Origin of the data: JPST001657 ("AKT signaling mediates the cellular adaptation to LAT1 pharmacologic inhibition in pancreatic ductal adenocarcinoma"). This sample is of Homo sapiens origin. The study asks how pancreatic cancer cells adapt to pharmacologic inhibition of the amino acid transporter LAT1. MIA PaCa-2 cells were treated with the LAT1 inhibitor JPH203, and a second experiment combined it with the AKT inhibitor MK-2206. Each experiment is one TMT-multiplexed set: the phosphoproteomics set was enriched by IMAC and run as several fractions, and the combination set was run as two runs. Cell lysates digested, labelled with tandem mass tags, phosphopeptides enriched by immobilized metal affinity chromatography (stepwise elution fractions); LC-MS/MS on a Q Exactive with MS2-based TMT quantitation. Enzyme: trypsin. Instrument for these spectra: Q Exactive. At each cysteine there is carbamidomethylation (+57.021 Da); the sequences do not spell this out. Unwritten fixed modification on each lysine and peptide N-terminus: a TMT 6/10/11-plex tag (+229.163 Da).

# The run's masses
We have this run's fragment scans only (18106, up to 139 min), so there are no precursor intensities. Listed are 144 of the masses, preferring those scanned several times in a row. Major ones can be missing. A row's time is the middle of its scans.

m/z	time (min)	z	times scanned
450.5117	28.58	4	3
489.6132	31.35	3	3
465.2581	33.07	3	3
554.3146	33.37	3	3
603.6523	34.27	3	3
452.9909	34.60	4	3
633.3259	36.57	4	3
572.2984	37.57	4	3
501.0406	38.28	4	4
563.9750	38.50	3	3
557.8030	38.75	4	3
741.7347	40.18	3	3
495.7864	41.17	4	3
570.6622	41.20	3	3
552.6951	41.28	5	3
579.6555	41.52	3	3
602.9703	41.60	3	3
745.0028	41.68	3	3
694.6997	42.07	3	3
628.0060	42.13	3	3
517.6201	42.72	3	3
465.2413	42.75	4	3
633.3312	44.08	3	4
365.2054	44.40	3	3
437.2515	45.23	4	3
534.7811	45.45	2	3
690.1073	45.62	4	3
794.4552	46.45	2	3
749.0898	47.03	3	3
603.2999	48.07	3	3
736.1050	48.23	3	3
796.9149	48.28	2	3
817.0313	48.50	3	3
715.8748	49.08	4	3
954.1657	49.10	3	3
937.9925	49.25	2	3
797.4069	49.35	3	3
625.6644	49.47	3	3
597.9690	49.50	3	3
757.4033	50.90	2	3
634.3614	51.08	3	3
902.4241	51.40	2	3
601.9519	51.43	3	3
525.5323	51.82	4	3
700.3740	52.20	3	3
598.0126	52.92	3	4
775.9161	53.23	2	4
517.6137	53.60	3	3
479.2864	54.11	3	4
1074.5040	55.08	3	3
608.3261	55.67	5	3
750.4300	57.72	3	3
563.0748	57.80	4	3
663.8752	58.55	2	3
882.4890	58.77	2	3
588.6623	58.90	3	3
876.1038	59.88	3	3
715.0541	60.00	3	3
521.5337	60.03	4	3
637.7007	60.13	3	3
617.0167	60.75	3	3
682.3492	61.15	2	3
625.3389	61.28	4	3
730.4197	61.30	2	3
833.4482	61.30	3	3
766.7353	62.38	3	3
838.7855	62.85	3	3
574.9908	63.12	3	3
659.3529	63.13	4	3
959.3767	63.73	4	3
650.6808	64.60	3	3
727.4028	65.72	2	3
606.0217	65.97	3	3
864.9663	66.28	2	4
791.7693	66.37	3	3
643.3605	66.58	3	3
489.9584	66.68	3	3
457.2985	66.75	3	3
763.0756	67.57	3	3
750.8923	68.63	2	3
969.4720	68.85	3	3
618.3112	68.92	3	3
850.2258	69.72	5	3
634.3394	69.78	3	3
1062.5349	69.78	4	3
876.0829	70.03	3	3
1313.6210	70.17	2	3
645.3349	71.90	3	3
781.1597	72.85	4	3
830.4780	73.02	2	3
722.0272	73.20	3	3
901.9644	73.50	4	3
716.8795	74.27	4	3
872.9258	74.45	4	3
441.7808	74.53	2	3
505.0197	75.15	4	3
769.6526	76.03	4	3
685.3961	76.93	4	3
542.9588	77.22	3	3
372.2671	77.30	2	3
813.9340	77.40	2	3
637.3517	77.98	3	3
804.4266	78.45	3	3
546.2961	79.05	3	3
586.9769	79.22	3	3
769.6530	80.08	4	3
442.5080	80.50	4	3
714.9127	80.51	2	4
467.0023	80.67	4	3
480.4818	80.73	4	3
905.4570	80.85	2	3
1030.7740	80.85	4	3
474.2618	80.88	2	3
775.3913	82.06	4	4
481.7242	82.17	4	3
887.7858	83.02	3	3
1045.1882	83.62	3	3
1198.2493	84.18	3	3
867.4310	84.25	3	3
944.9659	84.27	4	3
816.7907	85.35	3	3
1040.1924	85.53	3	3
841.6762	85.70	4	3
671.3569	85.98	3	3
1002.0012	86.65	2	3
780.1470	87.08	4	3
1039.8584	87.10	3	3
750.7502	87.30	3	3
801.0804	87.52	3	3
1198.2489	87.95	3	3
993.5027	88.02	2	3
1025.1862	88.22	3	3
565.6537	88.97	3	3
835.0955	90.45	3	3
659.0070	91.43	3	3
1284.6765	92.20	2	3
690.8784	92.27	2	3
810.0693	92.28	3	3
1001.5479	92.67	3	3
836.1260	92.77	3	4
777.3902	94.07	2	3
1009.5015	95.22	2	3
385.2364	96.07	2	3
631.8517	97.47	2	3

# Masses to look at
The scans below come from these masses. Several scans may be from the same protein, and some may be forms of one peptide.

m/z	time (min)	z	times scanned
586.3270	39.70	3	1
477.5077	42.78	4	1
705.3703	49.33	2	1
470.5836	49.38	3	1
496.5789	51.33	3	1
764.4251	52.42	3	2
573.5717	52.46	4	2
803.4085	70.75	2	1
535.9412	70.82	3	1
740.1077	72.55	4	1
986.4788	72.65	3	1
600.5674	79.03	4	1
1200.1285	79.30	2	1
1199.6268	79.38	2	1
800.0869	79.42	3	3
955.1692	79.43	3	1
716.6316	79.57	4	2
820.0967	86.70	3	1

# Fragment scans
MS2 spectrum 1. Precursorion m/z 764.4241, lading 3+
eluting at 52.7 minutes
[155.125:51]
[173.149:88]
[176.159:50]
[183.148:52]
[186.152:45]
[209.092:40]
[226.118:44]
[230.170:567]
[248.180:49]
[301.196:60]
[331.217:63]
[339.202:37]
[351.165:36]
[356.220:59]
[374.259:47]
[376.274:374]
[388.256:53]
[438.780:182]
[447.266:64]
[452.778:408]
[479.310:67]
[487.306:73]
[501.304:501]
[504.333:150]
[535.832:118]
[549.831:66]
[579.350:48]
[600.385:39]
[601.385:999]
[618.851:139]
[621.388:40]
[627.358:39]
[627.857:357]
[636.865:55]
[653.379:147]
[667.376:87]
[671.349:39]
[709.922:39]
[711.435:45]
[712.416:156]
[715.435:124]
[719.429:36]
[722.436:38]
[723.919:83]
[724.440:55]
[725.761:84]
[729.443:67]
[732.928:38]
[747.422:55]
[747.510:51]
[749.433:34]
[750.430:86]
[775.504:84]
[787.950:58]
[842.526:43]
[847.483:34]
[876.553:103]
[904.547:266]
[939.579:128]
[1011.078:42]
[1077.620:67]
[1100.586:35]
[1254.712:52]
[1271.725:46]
Fragment matches: 376.27 -> y1 +K, 504.33 -> y2 +Q, 601.39 -> y3 +P, 301.20 -> y3++, 729.44 -> y4 +Q, 842.53 -> y5 +L, 939.58 -> y6 +P, 331.22 -> b1 +T, 775.50 -> b3 +SK, 388.26 -> b3++, 904.55 -> b4 +E, 452.78 -> b4++, 501.30 -> b5++ +P, 549.83 -> b6++ +P, 487.31 -> y2-NH3, 711.44 -> y4-H2O, 712.42 -> y4-NH3, 1254.71 -> b8-H3PO4, 627.86 -> b8-H3PO4++, 732.93 -> b10-H3PO4++, 747.51 -> a3, 876.55 -> a4, 226.12 -> int QP, 339.20 -> int PLQ, 230.17 -> whole tag
Call: TSKEPPSS[Phospho]PLQPQK (confidence 80%); else TSKEPPS[Phospho]SPLQPQK (confidence 15%)
Too few site-determining ions to place the modification firmly.
Protein: La-related protein 4B (LARP4B, Q92615)

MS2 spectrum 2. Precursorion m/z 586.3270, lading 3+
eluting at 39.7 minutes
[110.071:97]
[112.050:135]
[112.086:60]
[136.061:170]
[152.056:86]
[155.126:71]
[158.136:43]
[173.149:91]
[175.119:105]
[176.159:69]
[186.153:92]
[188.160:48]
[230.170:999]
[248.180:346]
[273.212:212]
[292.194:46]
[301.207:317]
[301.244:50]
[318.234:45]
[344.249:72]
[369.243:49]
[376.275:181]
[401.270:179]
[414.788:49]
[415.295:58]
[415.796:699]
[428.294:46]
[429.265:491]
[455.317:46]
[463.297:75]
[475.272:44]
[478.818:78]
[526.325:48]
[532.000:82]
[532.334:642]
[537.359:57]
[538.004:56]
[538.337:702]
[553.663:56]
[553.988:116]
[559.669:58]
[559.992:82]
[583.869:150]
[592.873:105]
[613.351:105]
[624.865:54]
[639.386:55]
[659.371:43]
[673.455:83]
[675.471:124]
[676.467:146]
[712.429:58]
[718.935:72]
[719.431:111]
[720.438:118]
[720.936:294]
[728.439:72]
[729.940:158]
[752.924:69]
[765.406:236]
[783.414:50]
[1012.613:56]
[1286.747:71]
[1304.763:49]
Fragment matches: 376.28 -> y1 +K, 415.80 -> y3++ +PK, 301.21 -> b1 +A, 429.27 -> b2 +Q, 613.35 -> b4 +PS, 273.21 -> a1, 401.27 -> a2, 553.66 -> precursor-H3PO4+++, 230.17 -> whole tag
Call: AQPSM[Oxidation]S[Phospho]PKK (confidence 98%)
Protein: Cytoplasmic 60S subunit biogenesis factor ZNF622 (ZNF622, Q969S3)

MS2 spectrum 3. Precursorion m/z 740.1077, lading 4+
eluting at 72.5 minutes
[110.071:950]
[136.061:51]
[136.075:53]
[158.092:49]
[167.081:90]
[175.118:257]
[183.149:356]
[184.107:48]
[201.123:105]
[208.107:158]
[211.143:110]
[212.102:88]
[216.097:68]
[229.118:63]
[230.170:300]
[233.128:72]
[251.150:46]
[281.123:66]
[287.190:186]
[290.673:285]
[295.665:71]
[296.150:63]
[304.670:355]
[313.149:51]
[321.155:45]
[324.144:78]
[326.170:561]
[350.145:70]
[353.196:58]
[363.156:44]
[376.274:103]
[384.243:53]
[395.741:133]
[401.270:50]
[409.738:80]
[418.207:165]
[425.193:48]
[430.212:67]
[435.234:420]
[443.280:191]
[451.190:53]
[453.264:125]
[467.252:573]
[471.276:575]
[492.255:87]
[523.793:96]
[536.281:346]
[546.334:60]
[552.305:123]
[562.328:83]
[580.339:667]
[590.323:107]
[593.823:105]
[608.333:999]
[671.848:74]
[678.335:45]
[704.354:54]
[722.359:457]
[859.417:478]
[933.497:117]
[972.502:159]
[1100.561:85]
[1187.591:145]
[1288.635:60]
Fragment matches: 175.12 -> y1 +R, 435.23 -> y3 +PY, 536.28 -> y4 +T, 722.36 -> y5 +W, 859.42 -> y6 +H, 430.21 -> y6++, 972.50 -> y7 +I, 1100.56 -> y8 +Q, 1187.59 -> y9 +S, 1288.64 -> y10 +T, 287.19 -> b1 +G, 384.24 -> b2 +P, 471.28 -> b3 +S, 608.33 -> b4 +H, 304.67 -> b4++, 353.20 -> b5++ +P, 409.74 -> b6++ +L, 933.50 -> b7 +D, 467.25 -> b7++, 523.79 -> b8++ +L, 552.31 -> b9++ +G, 158.09 -> y1-NH3, 321.16 -> y2-NH3, 418.21 -> y3-NH3, 704.35 -> y5-H2O, 453.26 -> b3-H2O, 590.32 -> b4-H2O, 295.67 -> b4-H2O++, 593.82 -> b10-H3PO4++, 443.28 -> a3, 580.34 -> a4, 183.15 -> int PL-CO, 184.11 -> int PN-CO, 201.12 -> int LD-CO, 211.14 -> int PL, 212.10 -> int PN, 216.10 -> int NT, 229.12 -> int LD, 251.15 -> int IH, 296.15 -> int HW-CO, 313.15 -> int PNT, 324.14 -> int HW, 326.17 -> int PLD, 425.19 -> int HWT, 110.07 -> imm. H, 136.08 -> imm. Y, 230.17 -> whole tag
Call: GPSHPLDLGT[Phospho]SSPNTSQIHWTPYR (confidence 45%); else GPSHPLDLGTSS[Phospho]PNTSQIHWTPYR (confidence 40%); else GPSHPLDLGTS[Phospho]SPNTSQIHWTPYR (confidence 10%)
Too few site-determining ions to place the modification firmly.
Protein: Vinexin (SORBS3, O60504)

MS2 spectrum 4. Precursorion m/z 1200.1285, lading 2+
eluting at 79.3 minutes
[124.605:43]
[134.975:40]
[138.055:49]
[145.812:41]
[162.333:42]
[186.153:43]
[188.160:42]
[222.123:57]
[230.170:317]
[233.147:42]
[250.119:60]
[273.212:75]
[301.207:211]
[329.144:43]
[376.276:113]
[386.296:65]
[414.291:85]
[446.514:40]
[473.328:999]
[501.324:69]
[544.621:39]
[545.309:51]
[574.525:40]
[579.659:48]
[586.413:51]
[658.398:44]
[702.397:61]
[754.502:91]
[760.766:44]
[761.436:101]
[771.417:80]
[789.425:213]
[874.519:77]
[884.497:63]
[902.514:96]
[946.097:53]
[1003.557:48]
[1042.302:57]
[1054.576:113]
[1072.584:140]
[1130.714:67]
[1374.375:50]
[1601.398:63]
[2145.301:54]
Fragment matches: 376.28 -> y1 +K, 473.33 -> y2 +P, 586.41 -> y3 +L, 754.50 -> y5 +PA, 301.21 -> b1 +A, 414.29 -> b2 +L, 501.32 -> b3 +S, 702.40 -> b6 +SGG, 789.43 -> b7 +S, 902.51 -> b8 +I, 1003.56 -> b9 +T, 1130.71 -> y9-H3PO4, 771.42 -> b7-H2O, 884.50 -> b8-H2O, 1072.58 -> b10-H3PO4, 273.21 -> a1, 386.30 -> a2, 761.44 -> a7, 874.52 -> a8, 230.17 -> whole tag
Call: ALSSGGSITS[Phospho]PPLS[Phospho]PALPK with an M+1 precursor (confidence 98%)
Protein: GRB10-interacting GYF protein 2 (GIGYF2, Q6Y7W6)

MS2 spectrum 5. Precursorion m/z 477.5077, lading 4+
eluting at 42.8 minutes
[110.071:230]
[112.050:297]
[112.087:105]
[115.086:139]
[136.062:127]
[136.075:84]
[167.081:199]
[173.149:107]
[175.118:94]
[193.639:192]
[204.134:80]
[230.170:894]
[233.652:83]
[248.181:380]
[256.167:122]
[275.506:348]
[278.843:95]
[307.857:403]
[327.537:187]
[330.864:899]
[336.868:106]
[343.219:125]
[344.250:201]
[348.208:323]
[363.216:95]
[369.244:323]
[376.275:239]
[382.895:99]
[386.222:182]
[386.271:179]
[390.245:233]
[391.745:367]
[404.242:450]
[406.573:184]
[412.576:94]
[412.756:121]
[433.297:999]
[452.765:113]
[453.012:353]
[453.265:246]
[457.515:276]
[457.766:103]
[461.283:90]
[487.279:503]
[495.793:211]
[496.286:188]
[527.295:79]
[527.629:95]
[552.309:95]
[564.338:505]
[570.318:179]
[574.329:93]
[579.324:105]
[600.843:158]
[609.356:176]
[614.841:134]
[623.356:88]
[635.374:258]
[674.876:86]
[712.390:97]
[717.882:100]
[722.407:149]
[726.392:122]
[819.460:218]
Fragment matches: 376.28 -> y1 +K, 433.30 -> y2 +G, 564.34 -> y3 +M, 635.37 -> y4 +A, 722.41 -> y5 +S, 819.46 -> y6 +P, 386.27 -> b1 +R, 193.64 -> b1++, 412.76 -> b6++, 275.51 -> b6+++, 461.28 -> b7++ +P, 307.86 -> b7+++, 712.39 -> y13-H3PO4++, 233.65 -> b2-NH3++, 404.24 -> b6-NH3++, 452.77 -> b7-NH3++, 495.79 -> b8-H3PO4++, 623.36 -> b11-H3PO4++, 453.01 -> precursor-H3PO4++++, 112.09 -> imm. R-NH3, 230.17 -> whole tag, 453.27 -> precursor-H3PO4++++ M+1
Call: RPAGGRPS[Phospho]PSAMGK (confidence 99%)
Protein: La-related protein 4B (LARP4B, Q92615)

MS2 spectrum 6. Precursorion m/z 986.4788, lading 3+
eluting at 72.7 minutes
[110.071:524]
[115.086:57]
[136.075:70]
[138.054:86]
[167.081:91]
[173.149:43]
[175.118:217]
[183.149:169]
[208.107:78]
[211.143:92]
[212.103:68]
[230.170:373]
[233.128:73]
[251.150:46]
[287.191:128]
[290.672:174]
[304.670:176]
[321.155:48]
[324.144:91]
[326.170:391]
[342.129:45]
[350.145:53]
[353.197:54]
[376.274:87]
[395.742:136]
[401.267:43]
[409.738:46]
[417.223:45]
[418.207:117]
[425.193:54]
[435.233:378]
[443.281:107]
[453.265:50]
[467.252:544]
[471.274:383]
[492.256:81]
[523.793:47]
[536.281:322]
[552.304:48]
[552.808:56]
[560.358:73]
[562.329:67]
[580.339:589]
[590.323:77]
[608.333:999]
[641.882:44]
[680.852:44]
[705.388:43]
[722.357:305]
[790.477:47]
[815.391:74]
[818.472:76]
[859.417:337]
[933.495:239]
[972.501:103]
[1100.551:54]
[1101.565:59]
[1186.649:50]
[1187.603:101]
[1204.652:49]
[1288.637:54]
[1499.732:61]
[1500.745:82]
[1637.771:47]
Fragment matches: 175.12 -> y1 +R, 435.23 -> y3 +PY, 536.28 -> y4 +T, 722.36 -> y5 +W, 859.42 -> y6 +H, 972.50 -> y7 +I, 1100.55 -> y8 +Q, 1288.64 -> y10 +TS, 1499.73 -> y12 +PN, 287.19 -> b1 +G, 471.27 -> b3 +PS, 608.33 -> b4 +H, 304.67 -> b4++, 705.39 -> b5 +P, 353.20 -> b5++, 818.47 -> b6 +L, 409.74 -> b6++, 933.50 -> b7 +D, 467.25 -> b7++, 523.79 -> b8++ +L, 552.30 -> b9++ +G, 1204.65 -> b10 +T, 321.16 -> y2-NH3, 417.22 -> y3-H2O, 418.21 -> y3-NH3, 453.27 -> b3-H2O, 590.32 -> b4-H2O, 680.85 -> b12-H3PO4++, 443.28 -> a3, 580.34 -> a4, 790.48 -> a6, 183.15 -> int PL-CO, 211.14 -> int PL, 212.10 -> int PN, 251.15 -> int IH, 324.14 -> int HW, 326.17 -> int PLD, 425.19 -> int HWT, 110.07 -> imm. H, 136.08 -> imm. Y, 230.17 -> whole tag, 552.81 -> b9++ M+1, 1500.75 -> y12 M+1
Call: GPSHPLDLGTSS[Phospho]PNTSQIHWTPYR (confidence 70%); else GPSHPLDLGTS[Phospho]SPNTSQIHWTPYR (confidence 25%)
Too few site-determining ions to place the modification firmly.
Protein: Vinexin (SORBS3, O60504)

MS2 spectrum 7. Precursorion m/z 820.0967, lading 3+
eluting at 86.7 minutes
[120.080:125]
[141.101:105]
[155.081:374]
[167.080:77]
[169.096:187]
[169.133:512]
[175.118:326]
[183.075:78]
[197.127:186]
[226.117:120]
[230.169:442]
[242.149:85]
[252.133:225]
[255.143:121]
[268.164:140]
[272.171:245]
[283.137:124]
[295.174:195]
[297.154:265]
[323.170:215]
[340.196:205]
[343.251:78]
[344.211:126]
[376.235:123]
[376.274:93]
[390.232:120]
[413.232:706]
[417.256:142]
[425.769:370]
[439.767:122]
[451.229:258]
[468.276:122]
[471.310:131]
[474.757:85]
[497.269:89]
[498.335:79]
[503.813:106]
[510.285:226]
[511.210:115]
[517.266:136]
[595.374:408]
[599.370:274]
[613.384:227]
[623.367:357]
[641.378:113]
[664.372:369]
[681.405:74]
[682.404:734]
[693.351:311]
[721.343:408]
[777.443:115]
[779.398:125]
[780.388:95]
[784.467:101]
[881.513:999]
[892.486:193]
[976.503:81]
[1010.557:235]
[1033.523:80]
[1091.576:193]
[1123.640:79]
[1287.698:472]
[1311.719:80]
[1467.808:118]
Fragment matches: 175.12 -> y1 +R, 664.37 -> y5, 779.40 -> y6 +D, 892.49 -> y7 +L, 1091.58 -> y9 +AQ, 1287.70 -> y11 +PV, 344.21 -> b2 +GG, 511.21 -> b3 +S[Phospho], 721.34 -> b5 +PL, 413.23 -> b3-H3PO4, 510.29 -> b4-H3PO4, 623.37 -> b5-H3PO4, 777.44 -> b7-H3PO4, 693.35 -> a5, 226.12 -> int GPA, 252.13 -> int PGP, 268.16 -> int LPG, 297.15 -> int PAQ, 323.17 -> int PGPA, 451.23 -> int PGPAQ, 120.08 -> imm. F, 230.17 -> whole tag
Call: GGS[Phospho]PLPGPAQPVAQLDLQTFR (confidence 99%)
Protein: Cyclin-O (CCNO, P22674)

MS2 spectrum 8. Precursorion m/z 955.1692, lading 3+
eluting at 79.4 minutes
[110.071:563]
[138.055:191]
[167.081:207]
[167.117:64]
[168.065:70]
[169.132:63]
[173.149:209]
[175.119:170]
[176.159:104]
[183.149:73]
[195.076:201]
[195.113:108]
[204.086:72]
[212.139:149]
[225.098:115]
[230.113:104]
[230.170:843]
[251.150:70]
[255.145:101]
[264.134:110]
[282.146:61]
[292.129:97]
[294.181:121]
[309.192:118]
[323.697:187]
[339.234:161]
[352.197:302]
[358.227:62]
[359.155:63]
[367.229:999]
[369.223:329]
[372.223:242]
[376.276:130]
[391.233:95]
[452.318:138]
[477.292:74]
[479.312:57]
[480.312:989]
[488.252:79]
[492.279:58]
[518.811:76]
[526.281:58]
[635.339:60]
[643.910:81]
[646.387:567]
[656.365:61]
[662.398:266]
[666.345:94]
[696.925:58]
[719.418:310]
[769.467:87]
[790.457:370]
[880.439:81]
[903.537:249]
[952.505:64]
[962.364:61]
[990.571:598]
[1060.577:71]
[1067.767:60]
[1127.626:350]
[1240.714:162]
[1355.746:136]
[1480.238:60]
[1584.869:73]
Fragment matches: 175.12 -> y1 +R, 369.22 -> y3 +PP, 662.40 -> y6 +PPV, 719.42 -> y7 +G, 790.46 -> y8 +A, 903.54 -> y9 +I, 990.57 -> y10 +S, 1127.63 -> y11 +H, 1240.71 -> y12 +L, 1355.75 -> y13 +D, 1060.58 -> y20++, 367.23 -> b1 +H, 480.31 -> b2 +L, 526.28 -> b7++, 255.15 -> y2-NH3, 352.20 -> y3-NH3, 646.39 -> b4-H3PO4, 323.70 -> b4-H3PO4++, 372.22 -> b5-H3PO4++, 477.29 -> b7-H3PO4++, 656.37 -> b10-H3PO4++, 339.23 -> a1, 452.32 -> a2, 167.12 -> int PP-CO, 195.11 -> int PP, 225.10 -> int HS, 230.11 -> int TQ, 251.15 -> int LH, 294.18 -> int PPV, 359.16 -> int TQE, 391.23 -> int PPVP, 666.35 -> int PPLTQE, 110.07 -> imm. H, 230.17 -> whole tag
Call: HLPS[Phospho]PPLTQEVDLHSIAGPPVPPR (confidence 90%)
Protein: Son of sevenless homolog 1 (SOS1, Q07889)

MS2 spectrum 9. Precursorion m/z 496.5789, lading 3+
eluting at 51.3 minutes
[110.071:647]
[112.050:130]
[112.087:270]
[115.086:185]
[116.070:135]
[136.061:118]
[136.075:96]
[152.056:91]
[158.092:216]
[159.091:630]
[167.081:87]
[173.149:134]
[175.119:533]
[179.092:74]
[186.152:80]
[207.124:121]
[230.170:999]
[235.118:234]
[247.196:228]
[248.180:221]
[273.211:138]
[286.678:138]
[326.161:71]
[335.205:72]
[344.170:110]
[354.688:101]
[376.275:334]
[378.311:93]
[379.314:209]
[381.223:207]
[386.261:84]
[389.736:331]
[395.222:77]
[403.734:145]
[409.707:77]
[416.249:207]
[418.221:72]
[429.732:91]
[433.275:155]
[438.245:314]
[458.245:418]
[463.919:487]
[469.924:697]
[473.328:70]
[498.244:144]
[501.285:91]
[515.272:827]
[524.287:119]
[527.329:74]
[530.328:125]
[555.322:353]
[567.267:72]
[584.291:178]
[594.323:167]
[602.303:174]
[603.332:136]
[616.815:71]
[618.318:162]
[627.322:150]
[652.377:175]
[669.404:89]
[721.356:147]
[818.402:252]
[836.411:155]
Fragment matches: 175.12 -> y1 +R, 418.22 -> y3 +GW, 515.27 -> y4 +P, 416.25 -> b1 +W, 286.68 -> b2++ +R, 669.40 -> b3 +P, 335.21 -> b3++, 403.73 -> b4++ +H, 158.09 -> y1-NH3, 344.17 -> y2-NH3, 498.24 -> y4-NH3, 584.29 -> y5-H3PO4, 721.36 -> y6-H3PO4, 818.40 -> y7-H3PO4, 409.71 -> y7-H3PO4++, 555.32 -> b2-NH3, 652.38 -> b3-NH3, 395.22 -> b4-NH3++, 438.25 -> b5-H3PO4++, 463.92 -> precursor-H3PO4+++, 207.12 -> int PH-CO, 235.12 -> int PH, 110.07 -> imm. H, 112.09 -> imm. R-NH3, 159.09 -> imm. W, 230.17 -> whole tag
Call: WRPHS[Phospho]PGWR (confidence 99%)
Protein: a variant or close relative of GRB10-interacting GYF protein 2 (GIGYF2, Q6Y7W6)

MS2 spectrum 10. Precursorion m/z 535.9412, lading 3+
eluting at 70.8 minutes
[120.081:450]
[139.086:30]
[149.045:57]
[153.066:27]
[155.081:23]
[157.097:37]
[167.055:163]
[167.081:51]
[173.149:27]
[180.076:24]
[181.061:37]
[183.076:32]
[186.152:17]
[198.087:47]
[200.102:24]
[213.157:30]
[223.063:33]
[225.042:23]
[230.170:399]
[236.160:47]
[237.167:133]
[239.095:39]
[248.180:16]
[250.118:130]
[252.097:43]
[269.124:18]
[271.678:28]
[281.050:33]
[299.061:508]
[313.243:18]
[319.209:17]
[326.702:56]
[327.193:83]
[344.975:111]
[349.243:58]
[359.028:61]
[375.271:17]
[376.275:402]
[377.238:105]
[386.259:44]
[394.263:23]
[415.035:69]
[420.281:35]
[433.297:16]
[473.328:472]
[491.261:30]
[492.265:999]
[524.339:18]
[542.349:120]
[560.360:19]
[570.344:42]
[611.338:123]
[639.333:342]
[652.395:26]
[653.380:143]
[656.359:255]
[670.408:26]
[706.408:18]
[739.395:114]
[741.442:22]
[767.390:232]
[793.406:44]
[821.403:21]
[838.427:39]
Fragment matches: 376.28 -> y1 +K, 473.33 -> y2 +P, 237.17 -> y2++, 377.24 -> b1 +F, 492.27 -> b2 +D, 639.33 -> b3 +F, 767.39 -> b4 +Q, 838.43 -> b5 +A, 542.35 -> y3-H3PO4, 271.68 -> y3-H3PO4++, 670.41 -> y4-H3PO4, 741.44 -> y5-H3PO4, 821.40 -> b5-NH3, 349.24 -> a1, 611.34 -> a3, 739.40 -> a4, 200.10 -> int QA, 120.08 -> imm. F, 230.17 -> whole tag
Call: FDFQAQS[Phospho]PK (confidence 99%)
Protein: Vinexin (SORBS3, O60504)

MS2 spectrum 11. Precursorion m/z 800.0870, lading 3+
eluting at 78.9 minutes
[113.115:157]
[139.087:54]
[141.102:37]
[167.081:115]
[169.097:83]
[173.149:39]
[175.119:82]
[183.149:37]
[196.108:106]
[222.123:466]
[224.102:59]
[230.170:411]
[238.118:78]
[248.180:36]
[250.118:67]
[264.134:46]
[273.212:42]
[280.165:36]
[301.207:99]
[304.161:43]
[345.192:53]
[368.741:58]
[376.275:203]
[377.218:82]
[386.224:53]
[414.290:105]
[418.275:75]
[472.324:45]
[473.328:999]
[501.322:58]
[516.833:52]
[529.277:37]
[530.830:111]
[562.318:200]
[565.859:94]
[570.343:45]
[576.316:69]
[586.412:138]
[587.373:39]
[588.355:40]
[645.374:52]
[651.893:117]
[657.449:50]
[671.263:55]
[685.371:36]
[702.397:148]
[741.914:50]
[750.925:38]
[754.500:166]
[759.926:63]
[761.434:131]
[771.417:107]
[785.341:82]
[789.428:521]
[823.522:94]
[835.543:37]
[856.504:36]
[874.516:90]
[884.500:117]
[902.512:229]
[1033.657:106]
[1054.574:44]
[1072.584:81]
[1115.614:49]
Fragment matches: 376.28 -> y1 +K, 473.33 -> y2 +P, 586.41 -> y3 +L, 657.45 -> y4 +A, 754.50 -> y5 +P, 301.21 -> b1 +A, 414.29 -> b2 +L, 501.32 -> b3 +S, 588.36 -> b4 +S, 645.37 -> b5 +G, 702.40 -> b6 +G, 789.43 -> b7 +S, 902.51 -> b8 +I, 823.52 -> y6-H3PO4, 1033.66 -> y8-H3PO4, 565.86 -> y9-H3PO4++, 570.34 -> b4-H2O, 771.42 -> b7-H2O, 884.50 -> b8-H2O, 1072.58 -> b10-H3PO4, 273.21 -> a1, 761.43 -> a7, 874.52 -> a8, 141.10 -> int PA-CO, 169.10 -> int PA, 230.17 -> whole tag
Call: ALSSGGSITS[Phospho]PPLS[Phospho]PALPK (confidence 90%); else ALSSGGSIT[Phospho]SPPLS[Phospho]PALPK (confidence 10%)
Too few site-determining ions to place the modification firmly.
Protein: GRB10-interacting GYF protein 2 (GIGYF2, Q6Y7W6)

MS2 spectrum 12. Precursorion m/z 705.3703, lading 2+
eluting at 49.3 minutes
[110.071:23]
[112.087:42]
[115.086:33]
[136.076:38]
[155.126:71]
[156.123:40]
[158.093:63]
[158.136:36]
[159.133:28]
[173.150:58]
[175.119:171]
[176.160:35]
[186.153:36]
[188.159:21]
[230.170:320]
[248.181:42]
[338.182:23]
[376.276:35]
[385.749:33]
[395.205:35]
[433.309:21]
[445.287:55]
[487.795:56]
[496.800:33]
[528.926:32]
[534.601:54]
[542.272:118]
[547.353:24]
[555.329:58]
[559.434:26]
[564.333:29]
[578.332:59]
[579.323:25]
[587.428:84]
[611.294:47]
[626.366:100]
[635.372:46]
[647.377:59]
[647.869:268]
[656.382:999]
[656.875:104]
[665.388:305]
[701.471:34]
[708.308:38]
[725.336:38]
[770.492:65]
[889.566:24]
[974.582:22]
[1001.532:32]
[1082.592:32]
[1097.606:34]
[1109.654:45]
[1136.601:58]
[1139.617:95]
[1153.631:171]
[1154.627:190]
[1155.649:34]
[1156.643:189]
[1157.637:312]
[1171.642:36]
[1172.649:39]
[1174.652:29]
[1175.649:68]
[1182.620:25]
Fragment matches: 175.12 -> y1 +R, 338.18 -> y2 +Y, 395.21 -> y3 +G, 542.27 -> y4 +F, 587.43 -> b1 +K, 701.47 -> b2 +N, 158.09 -> y1-NH3, 611.29 -> y5-H3PO4, 725.34 -> y6-H3PO4, 770.49 -> b3-H3PO4, 974.58 -> b5-H3PO4, 487.80 -> b5-H3PO4++, 559.43 -> a1, 656.38 -> precursor-H3PO4++, 112.09 -> imm. R-NH3, 136.08 -> imm. Y, 230.17 -> whole tag
Call: KNS[Phospho]FGYR (confidence 99%)
Protein: La-related protein 4B (LARP4B, Q92615)

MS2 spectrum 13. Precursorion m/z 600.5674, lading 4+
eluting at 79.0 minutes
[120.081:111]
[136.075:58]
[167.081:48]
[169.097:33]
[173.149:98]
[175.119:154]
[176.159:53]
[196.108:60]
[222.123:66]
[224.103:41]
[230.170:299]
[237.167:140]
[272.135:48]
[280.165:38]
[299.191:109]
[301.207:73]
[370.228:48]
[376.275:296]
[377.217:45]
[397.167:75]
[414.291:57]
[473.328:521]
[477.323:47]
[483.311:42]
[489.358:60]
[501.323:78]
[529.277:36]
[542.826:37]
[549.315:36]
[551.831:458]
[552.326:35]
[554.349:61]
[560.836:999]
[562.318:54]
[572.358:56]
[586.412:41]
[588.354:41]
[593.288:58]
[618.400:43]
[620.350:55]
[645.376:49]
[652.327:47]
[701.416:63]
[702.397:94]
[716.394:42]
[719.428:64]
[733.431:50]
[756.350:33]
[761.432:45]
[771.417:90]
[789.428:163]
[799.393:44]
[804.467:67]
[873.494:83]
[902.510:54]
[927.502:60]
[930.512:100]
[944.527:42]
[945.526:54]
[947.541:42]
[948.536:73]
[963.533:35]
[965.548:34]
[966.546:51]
Fragment matches: 376.28 -> y1 +K, 473.33 -> y2 +P, 237.17 -> y2++, 586.41 -> y3 +L, 301.21 -> b1 +A, 414.29 -> b2 +L, 501.32 -> b3 +S, 588.35 -> b4 +S, 645.38 -> b5 +G, 702.40 -> b6 +G, 789.43 -> b7 +S, 902.51 -> b8 +I, 483.31 -> b3-H2O, 771.42 -> b7-H2O, 761.43 -> a7, 230.17 -> whole tag
Call: ALSSGGSITS[Phospho]PPLS[Phospho]PALPK with an M+1 precursor (confidence 75%); else ALSSGGSIT[Phospho]S[Phospho]PPLSPALPK with an M+1 precursor (confidence 10%); else ALSSGGSIT[Phospho]SPPLS[Phospho]PALPK with an M+1 precursor (confidence 10%)
Too few site-determining ions to place the modification firmly.
Protein: GRB10-interacting GYF protein 2 (GIGYF2, Q6Y7W6)

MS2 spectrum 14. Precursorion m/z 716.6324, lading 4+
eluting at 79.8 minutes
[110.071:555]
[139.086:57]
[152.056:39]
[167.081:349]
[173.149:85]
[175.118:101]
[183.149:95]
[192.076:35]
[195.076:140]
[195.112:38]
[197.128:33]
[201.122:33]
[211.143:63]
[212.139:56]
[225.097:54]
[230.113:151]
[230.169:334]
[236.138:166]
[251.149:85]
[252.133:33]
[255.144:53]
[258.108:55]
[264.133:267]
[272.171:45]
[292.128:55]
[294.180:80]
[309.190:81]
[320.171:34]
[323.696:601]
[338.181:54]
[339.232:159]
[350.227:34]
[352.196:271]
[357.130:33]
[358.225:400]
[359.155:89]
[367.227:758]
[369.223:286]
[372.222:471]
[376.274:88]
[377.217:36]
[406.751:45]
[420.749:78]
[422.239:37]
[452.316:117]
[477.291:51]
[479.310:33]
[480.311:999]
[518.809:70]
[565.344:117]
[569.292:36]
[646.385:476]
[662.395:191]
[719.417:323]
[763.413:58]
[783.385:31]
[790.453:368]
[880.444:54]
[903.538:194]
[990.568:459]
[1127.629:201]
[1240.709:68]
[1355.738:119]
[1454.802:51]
The same neutral mass as scan 8, at another charge and at about the same time. Recurring here: scan 8's y6, y7, y8, y9, y10, y11, y12 and y13.
Fragment matches: 175.12 -> y1 +R, 272.17 -> y2 +P, 369.22 -> y3 +P, 565.34 -> y5 +PV, 662.40 -> y6 +P, 719.42 -> y7 +G, 790.45 -> y8 +A, 903.54 -> y9 +I, 990.57 -> y10 +S, 1127.63 -> y11 +H, 1240.71 -> y12 +L, 1355.74 -> y13 +D, 1454.80 -> y14 +V, 367.23 -> b1 +H, 480.31 -> b2 +L, 255.14 -> y2-NH3, 352.20 -> y3-NH3, 646.39 -> b4-H3PO4, 323.70 -> b4-H3PO4++, 372.22 -> b5-H3PO4++, 420.75 -> b6-H3PO4++, 477.29 -> b7-H3PO4++, 763.41 -> b12-H3PO4++, 339.23 -> a1, 452.32 -> a2, 183.15 -> int LP-CO, 195.11 -> int PP, 197.13 -> int PV, 201.12 -> int SI, 211.14 -> int LP, 225.10 -> int HS, 230.11 -> int TQ, 251.15 -> int LH, 252.13 -> int GPP, 258.11 -> int QE, 294.18 -> int PPV, 320.17 -> int LHS-H2O, 338.18 -> int LHS, 359.16 -> int TQE, 569.29 -> int PLTQE, 110.07 -> imm. H, 230.17 -> whole tag
Call: HLPS[Phospho]PPLTQEVDLHSIAGPPVPPR (confidence 99%)
Protein: Son of sevenless homolog 1 (SOS1, Q07889)

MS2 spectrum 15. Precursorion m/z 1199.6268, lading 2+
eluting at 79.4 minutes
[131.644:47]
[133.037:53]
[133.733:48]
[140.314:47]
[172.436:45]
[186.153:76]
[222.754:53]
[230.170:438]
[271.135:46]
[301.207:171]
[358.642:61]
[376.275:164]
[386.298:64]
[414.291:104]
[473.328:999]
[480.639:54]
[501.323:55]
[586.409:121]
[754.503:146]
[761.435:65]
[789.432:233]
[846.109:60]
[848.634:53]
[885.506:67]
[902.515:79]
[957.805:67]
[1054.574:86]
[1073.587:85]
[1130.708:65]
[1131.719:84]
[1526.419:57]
The same neutral mass as scan 11, at another charge. Shared peaks include scan 11's b2, b3, b7, b8, y1, y2, y3 and y5.
Fragment matches: 376.28 -> y1 +K, 473.33 -> y2 +P, 586.41 -> y3 +L, 754.50 -> y5 +PA, 301.21 -> b1 +A, 414.29 -> b2 +L, 501.32 -> b3 +S, 789.43 -> b7, 902.52 -> b8 +I, 1130.71 -> y9-H3PO4, 386.30 -> a2, 761.44 -> a7, 230.17 -> whole tag, 1131.72 -> y9-H3PO4 M+1
Call: ALSSGGSITS[Phospho]PPLS[Phospho]PALPK (confidence 75%); else ALSSGGSIT[Phospho]SPPLS[Phospho]PALPK (confidence 20%)
Too few site-determining ions to place the modification firmly.
Protein: GRB10-interacting GYF protein 2 (GIGYF2, Q6Y7W6)

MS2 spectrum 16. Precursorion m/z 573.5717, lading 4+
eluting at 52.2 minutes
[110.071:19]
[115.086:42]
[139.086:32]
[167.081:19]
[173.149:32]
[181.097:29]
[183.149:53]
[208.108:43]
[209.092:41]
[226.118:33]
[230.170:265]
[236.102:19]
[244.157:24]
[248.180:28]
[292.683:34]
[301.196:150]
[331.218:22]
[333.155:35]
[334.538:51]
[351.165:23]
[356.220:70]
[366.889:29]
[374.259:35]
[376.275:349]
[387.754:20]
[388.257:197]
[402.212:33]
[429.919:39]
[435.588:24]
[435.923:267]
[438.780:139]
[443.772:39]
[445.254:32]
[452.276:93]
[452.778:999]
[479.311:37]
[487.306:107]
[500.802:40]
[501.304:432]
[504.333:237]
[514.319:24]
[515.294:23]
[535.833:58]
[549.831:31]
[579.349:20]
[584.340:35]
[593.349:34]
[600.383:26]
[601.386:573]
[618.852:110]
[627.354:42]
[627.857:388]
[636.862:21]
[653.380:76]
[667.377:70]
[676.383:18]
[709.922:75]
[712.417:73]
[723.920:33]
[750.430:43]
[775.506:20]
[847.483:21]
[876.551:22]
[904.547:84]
Fragment matches: 376.28 -> y1 +K, 504.33 -> y2 +Q, 601.39 -> y3 +P, 301.20 -> y3++, 331.22 -> b1 +T, 775.51 -> b3 +SK, 388.26 -> b3++, 904.55 -> b4 +E, 452.78 -> b4++, 501.30 -> b5++ +P, 549.83 -> b6++ +P, 593.35 -> b7++ +S, 487.31 -> y2-NH3, 244.16 -> y2-NH3++, 292.68 -> y3-NH3++, 712.42 -> y4-NH3, 443.77 -> b4-H2O++, 584.34 -> b7-H2O++, 627.86 -> b8-H3PO4++, 676.38 -> b9-H3PO4++, 876.55 -> a4, 226.12 -> int QP, 230.17 -> whole tag
Call: TSKEPPSS[Phospho]PLQPQK (confidence 70%); else TSKEPPS[Phospho]SPLQPQK (confidence 30%)
Too few site-determining ions to place the modification firmly.
Protein: La-related protein 4B (LARP4B, Q92615)

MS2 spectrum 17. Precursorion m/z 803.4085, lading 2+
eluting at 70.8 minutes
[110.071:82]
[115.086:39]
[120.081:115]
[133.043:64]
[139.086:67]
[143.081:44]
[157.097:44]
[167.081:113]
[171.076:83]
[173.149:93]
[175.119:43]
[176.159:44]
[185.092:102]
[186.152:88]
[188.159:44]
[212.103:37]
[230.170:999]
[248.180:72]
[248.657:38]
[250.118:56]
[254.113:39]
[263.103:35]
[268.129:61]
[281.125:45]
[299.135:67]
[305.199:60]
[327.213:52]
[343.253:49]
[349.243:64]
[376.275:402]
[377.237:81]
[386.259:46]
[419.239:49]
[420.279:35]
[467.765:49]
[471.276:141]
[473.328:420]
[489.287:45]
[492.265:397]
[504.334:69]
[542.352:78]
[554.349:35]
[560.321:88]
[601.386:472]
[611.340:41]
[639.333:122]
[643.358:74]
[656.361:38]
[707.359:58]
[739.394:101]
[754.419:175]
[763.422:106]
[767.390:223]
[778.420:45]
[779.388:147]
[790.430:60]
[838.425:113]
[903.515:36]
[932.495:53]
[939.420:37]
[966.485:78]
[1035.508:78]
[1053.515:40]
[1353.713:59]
The same neutral mass as scan 10, at another charge and at about the same time. Recurring here: that scan's b1, b2, b3, b4, b5, y1 and y2.
Fragment matches: 376.28 -> y1 +K, 473.33 -> y2 +P, 377.24 -> b1 +F, 492.27 -> b2 +D, 639.33 -> b3 +F, 767.39 -> b4 +Q, 838.43 -> b5 +A, 966.49 -> b6 +Q, 542.35 -> y3-H3PO4, 1035.51 -> b7-H3PO4, 349.24 -> a1, 611.34 -> a3, 739.39 -> a4, 754.42 -> precursor-H3PO4++, 120.08 -> imm. F, 230.17 -> whole tag
Call: FDFQAQS[Phospho]PK (confidence 99%)
Protein: Vinexin (SORBS3, O60504)

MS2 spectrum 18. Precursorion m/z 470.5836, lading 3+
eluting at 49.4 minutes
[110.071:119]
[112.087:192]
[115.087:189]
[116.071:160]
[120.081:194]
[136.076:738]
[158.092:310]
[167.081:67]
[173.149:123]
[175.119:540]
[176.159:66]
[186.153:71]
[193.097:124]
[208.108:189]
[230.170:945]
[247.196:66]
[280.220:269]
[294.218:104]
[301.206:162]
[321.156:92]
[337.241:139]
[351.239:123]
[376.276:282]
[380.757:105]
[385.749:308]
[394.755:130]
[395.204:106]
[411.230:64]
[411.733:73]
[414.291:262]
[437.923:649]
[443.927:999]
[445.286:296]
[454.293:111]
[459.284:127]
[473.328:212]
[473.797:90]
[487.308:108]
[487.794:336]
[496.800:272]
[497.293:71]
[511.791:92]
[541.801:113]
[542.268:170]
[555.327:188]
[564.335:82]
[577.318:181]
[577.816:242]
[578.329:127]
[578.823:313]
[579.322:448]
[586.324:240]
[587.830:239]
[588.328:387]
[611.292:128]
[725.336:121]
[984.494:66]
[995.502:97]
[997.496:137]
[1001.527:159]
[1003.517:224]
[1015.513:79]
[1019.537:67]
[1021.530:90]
The same neutral mass as scan 12, in a different charge state and at about the same time. The peaks in common include scan 12's y1, y3 and y4.
Fragment matches: 175.12 -> y1 +R, 395.20 -> y3 +GY, 542.27 -> y4 +F, 294.22 -> b1++ +K, 351.24 -> b2++ +N, 158.09 -> y1-NH3, 321.16 -> y2-NH3, 611.29 -> y5-H3PO4, 725.34 -> y6-H3PO4, 385.75 -> b3-H3PO4++, 459.28 -> b4-H3PO4++, 487.79 -> b5-H3PO4++, 437.92 -> precursor-H3PO4+++, 112.09 -> imm. R-NH3, 120.08 -> imm. F, 136.08 -> imm. Y, 230.17 -> whole tag
Call: KNS[Phospho]FGYR (confidence 98%)
Protein: La-related protein 4B (LARP4B, Q92615)

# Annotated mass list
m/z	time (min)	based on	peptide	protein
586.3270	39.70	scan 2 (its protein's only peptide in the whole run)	AQPSM[Oxidation]S[Phospho]PKK	ZNF622 (rests on one peptide)
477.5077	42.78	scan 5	RPAGGRPS[Phospho]PSAMGK	LARP4B
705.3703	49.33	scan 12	KNS[Phospho]FGYR	LARP4B
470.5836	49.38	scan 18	KNS[Phospho]FGYR	LARP4B
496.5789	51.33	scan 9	WRPHS[Phospho]PGWR	a variant or close relative of GIGYF2
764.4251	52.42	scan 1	TSKEPPSS[Phospho]PLQPQK (site uncertain)	LARP4B
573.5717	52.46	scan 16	TSKEPPSS[Phospho]PLQPQK (site uncertain)	LARP4B
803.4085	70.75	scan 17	FDFQAQS[Phospho]PK	SORBS3
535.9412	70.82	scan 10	FDFQAQS[Phospho]PK	SORBS3
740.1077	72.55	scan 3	GPSHPLDLGT[Phospho]SSPNTSQIHWTPYR (site uncertain)	SORBS3
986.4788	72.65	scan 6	GPSHPLDLGTSS[Phospho]PNTSQIHWTPYR (site uncertain)	SORBS3
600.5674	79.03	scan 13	ALSSGGSITS[Phospho]PPLS[Phospho]PALPK with an M+1 precursor (site uncertain)	GIGYF2
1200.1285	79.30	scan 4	ALSSGGSITS[Phospho]PPLS[Phospho]PALPK with an M+1 precursor	GIGYF2
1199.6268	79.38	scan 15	ALSSGGSITS[Phospho]PPLS[Phospho]PALPK (site uncertain)	GIGYF2
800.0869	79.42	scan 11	ALSSGGSITS[Phospho]PPLS[Phospho]PALPK (site uncertain)	GIGYF2
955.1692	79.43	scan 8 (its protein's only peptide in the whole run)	HLPS[Phospho]PPLTQEVDLHSIAGPPVPPR	SOS1 (rests on one peptide)
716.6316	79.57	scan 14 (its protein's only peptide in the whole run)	HLPS[Phospho]PPLTQEVDLHSIAGPPVPPR	SOS1 (rests on one peptide)
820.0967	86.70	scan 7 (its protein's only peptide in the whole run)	GGS[Phospho]PLPGPAQPVAQLDLQTFR	CCNO (rests on one peptide)

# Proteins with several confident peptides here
- Scans 1, 5, 12, 16 and 18: 3 peptides of La-related protein 4B (LARP4B, Q92615). These scans cover residues 496-502, 657-670 and 711-724 of its 738 residues.
- Scans 3, 6, 10 and 17: 2 peptides of Vinexin (SORBS3, O60504). These scans cover residues 389-397 and 595-618 of its 671 residues.
- Scans 4, 9, 11, 13 and 15: 2 peptides of GRB10-interacting GYF protein 2 (GIGYF2, Q6Y7W6) or of its close relatives.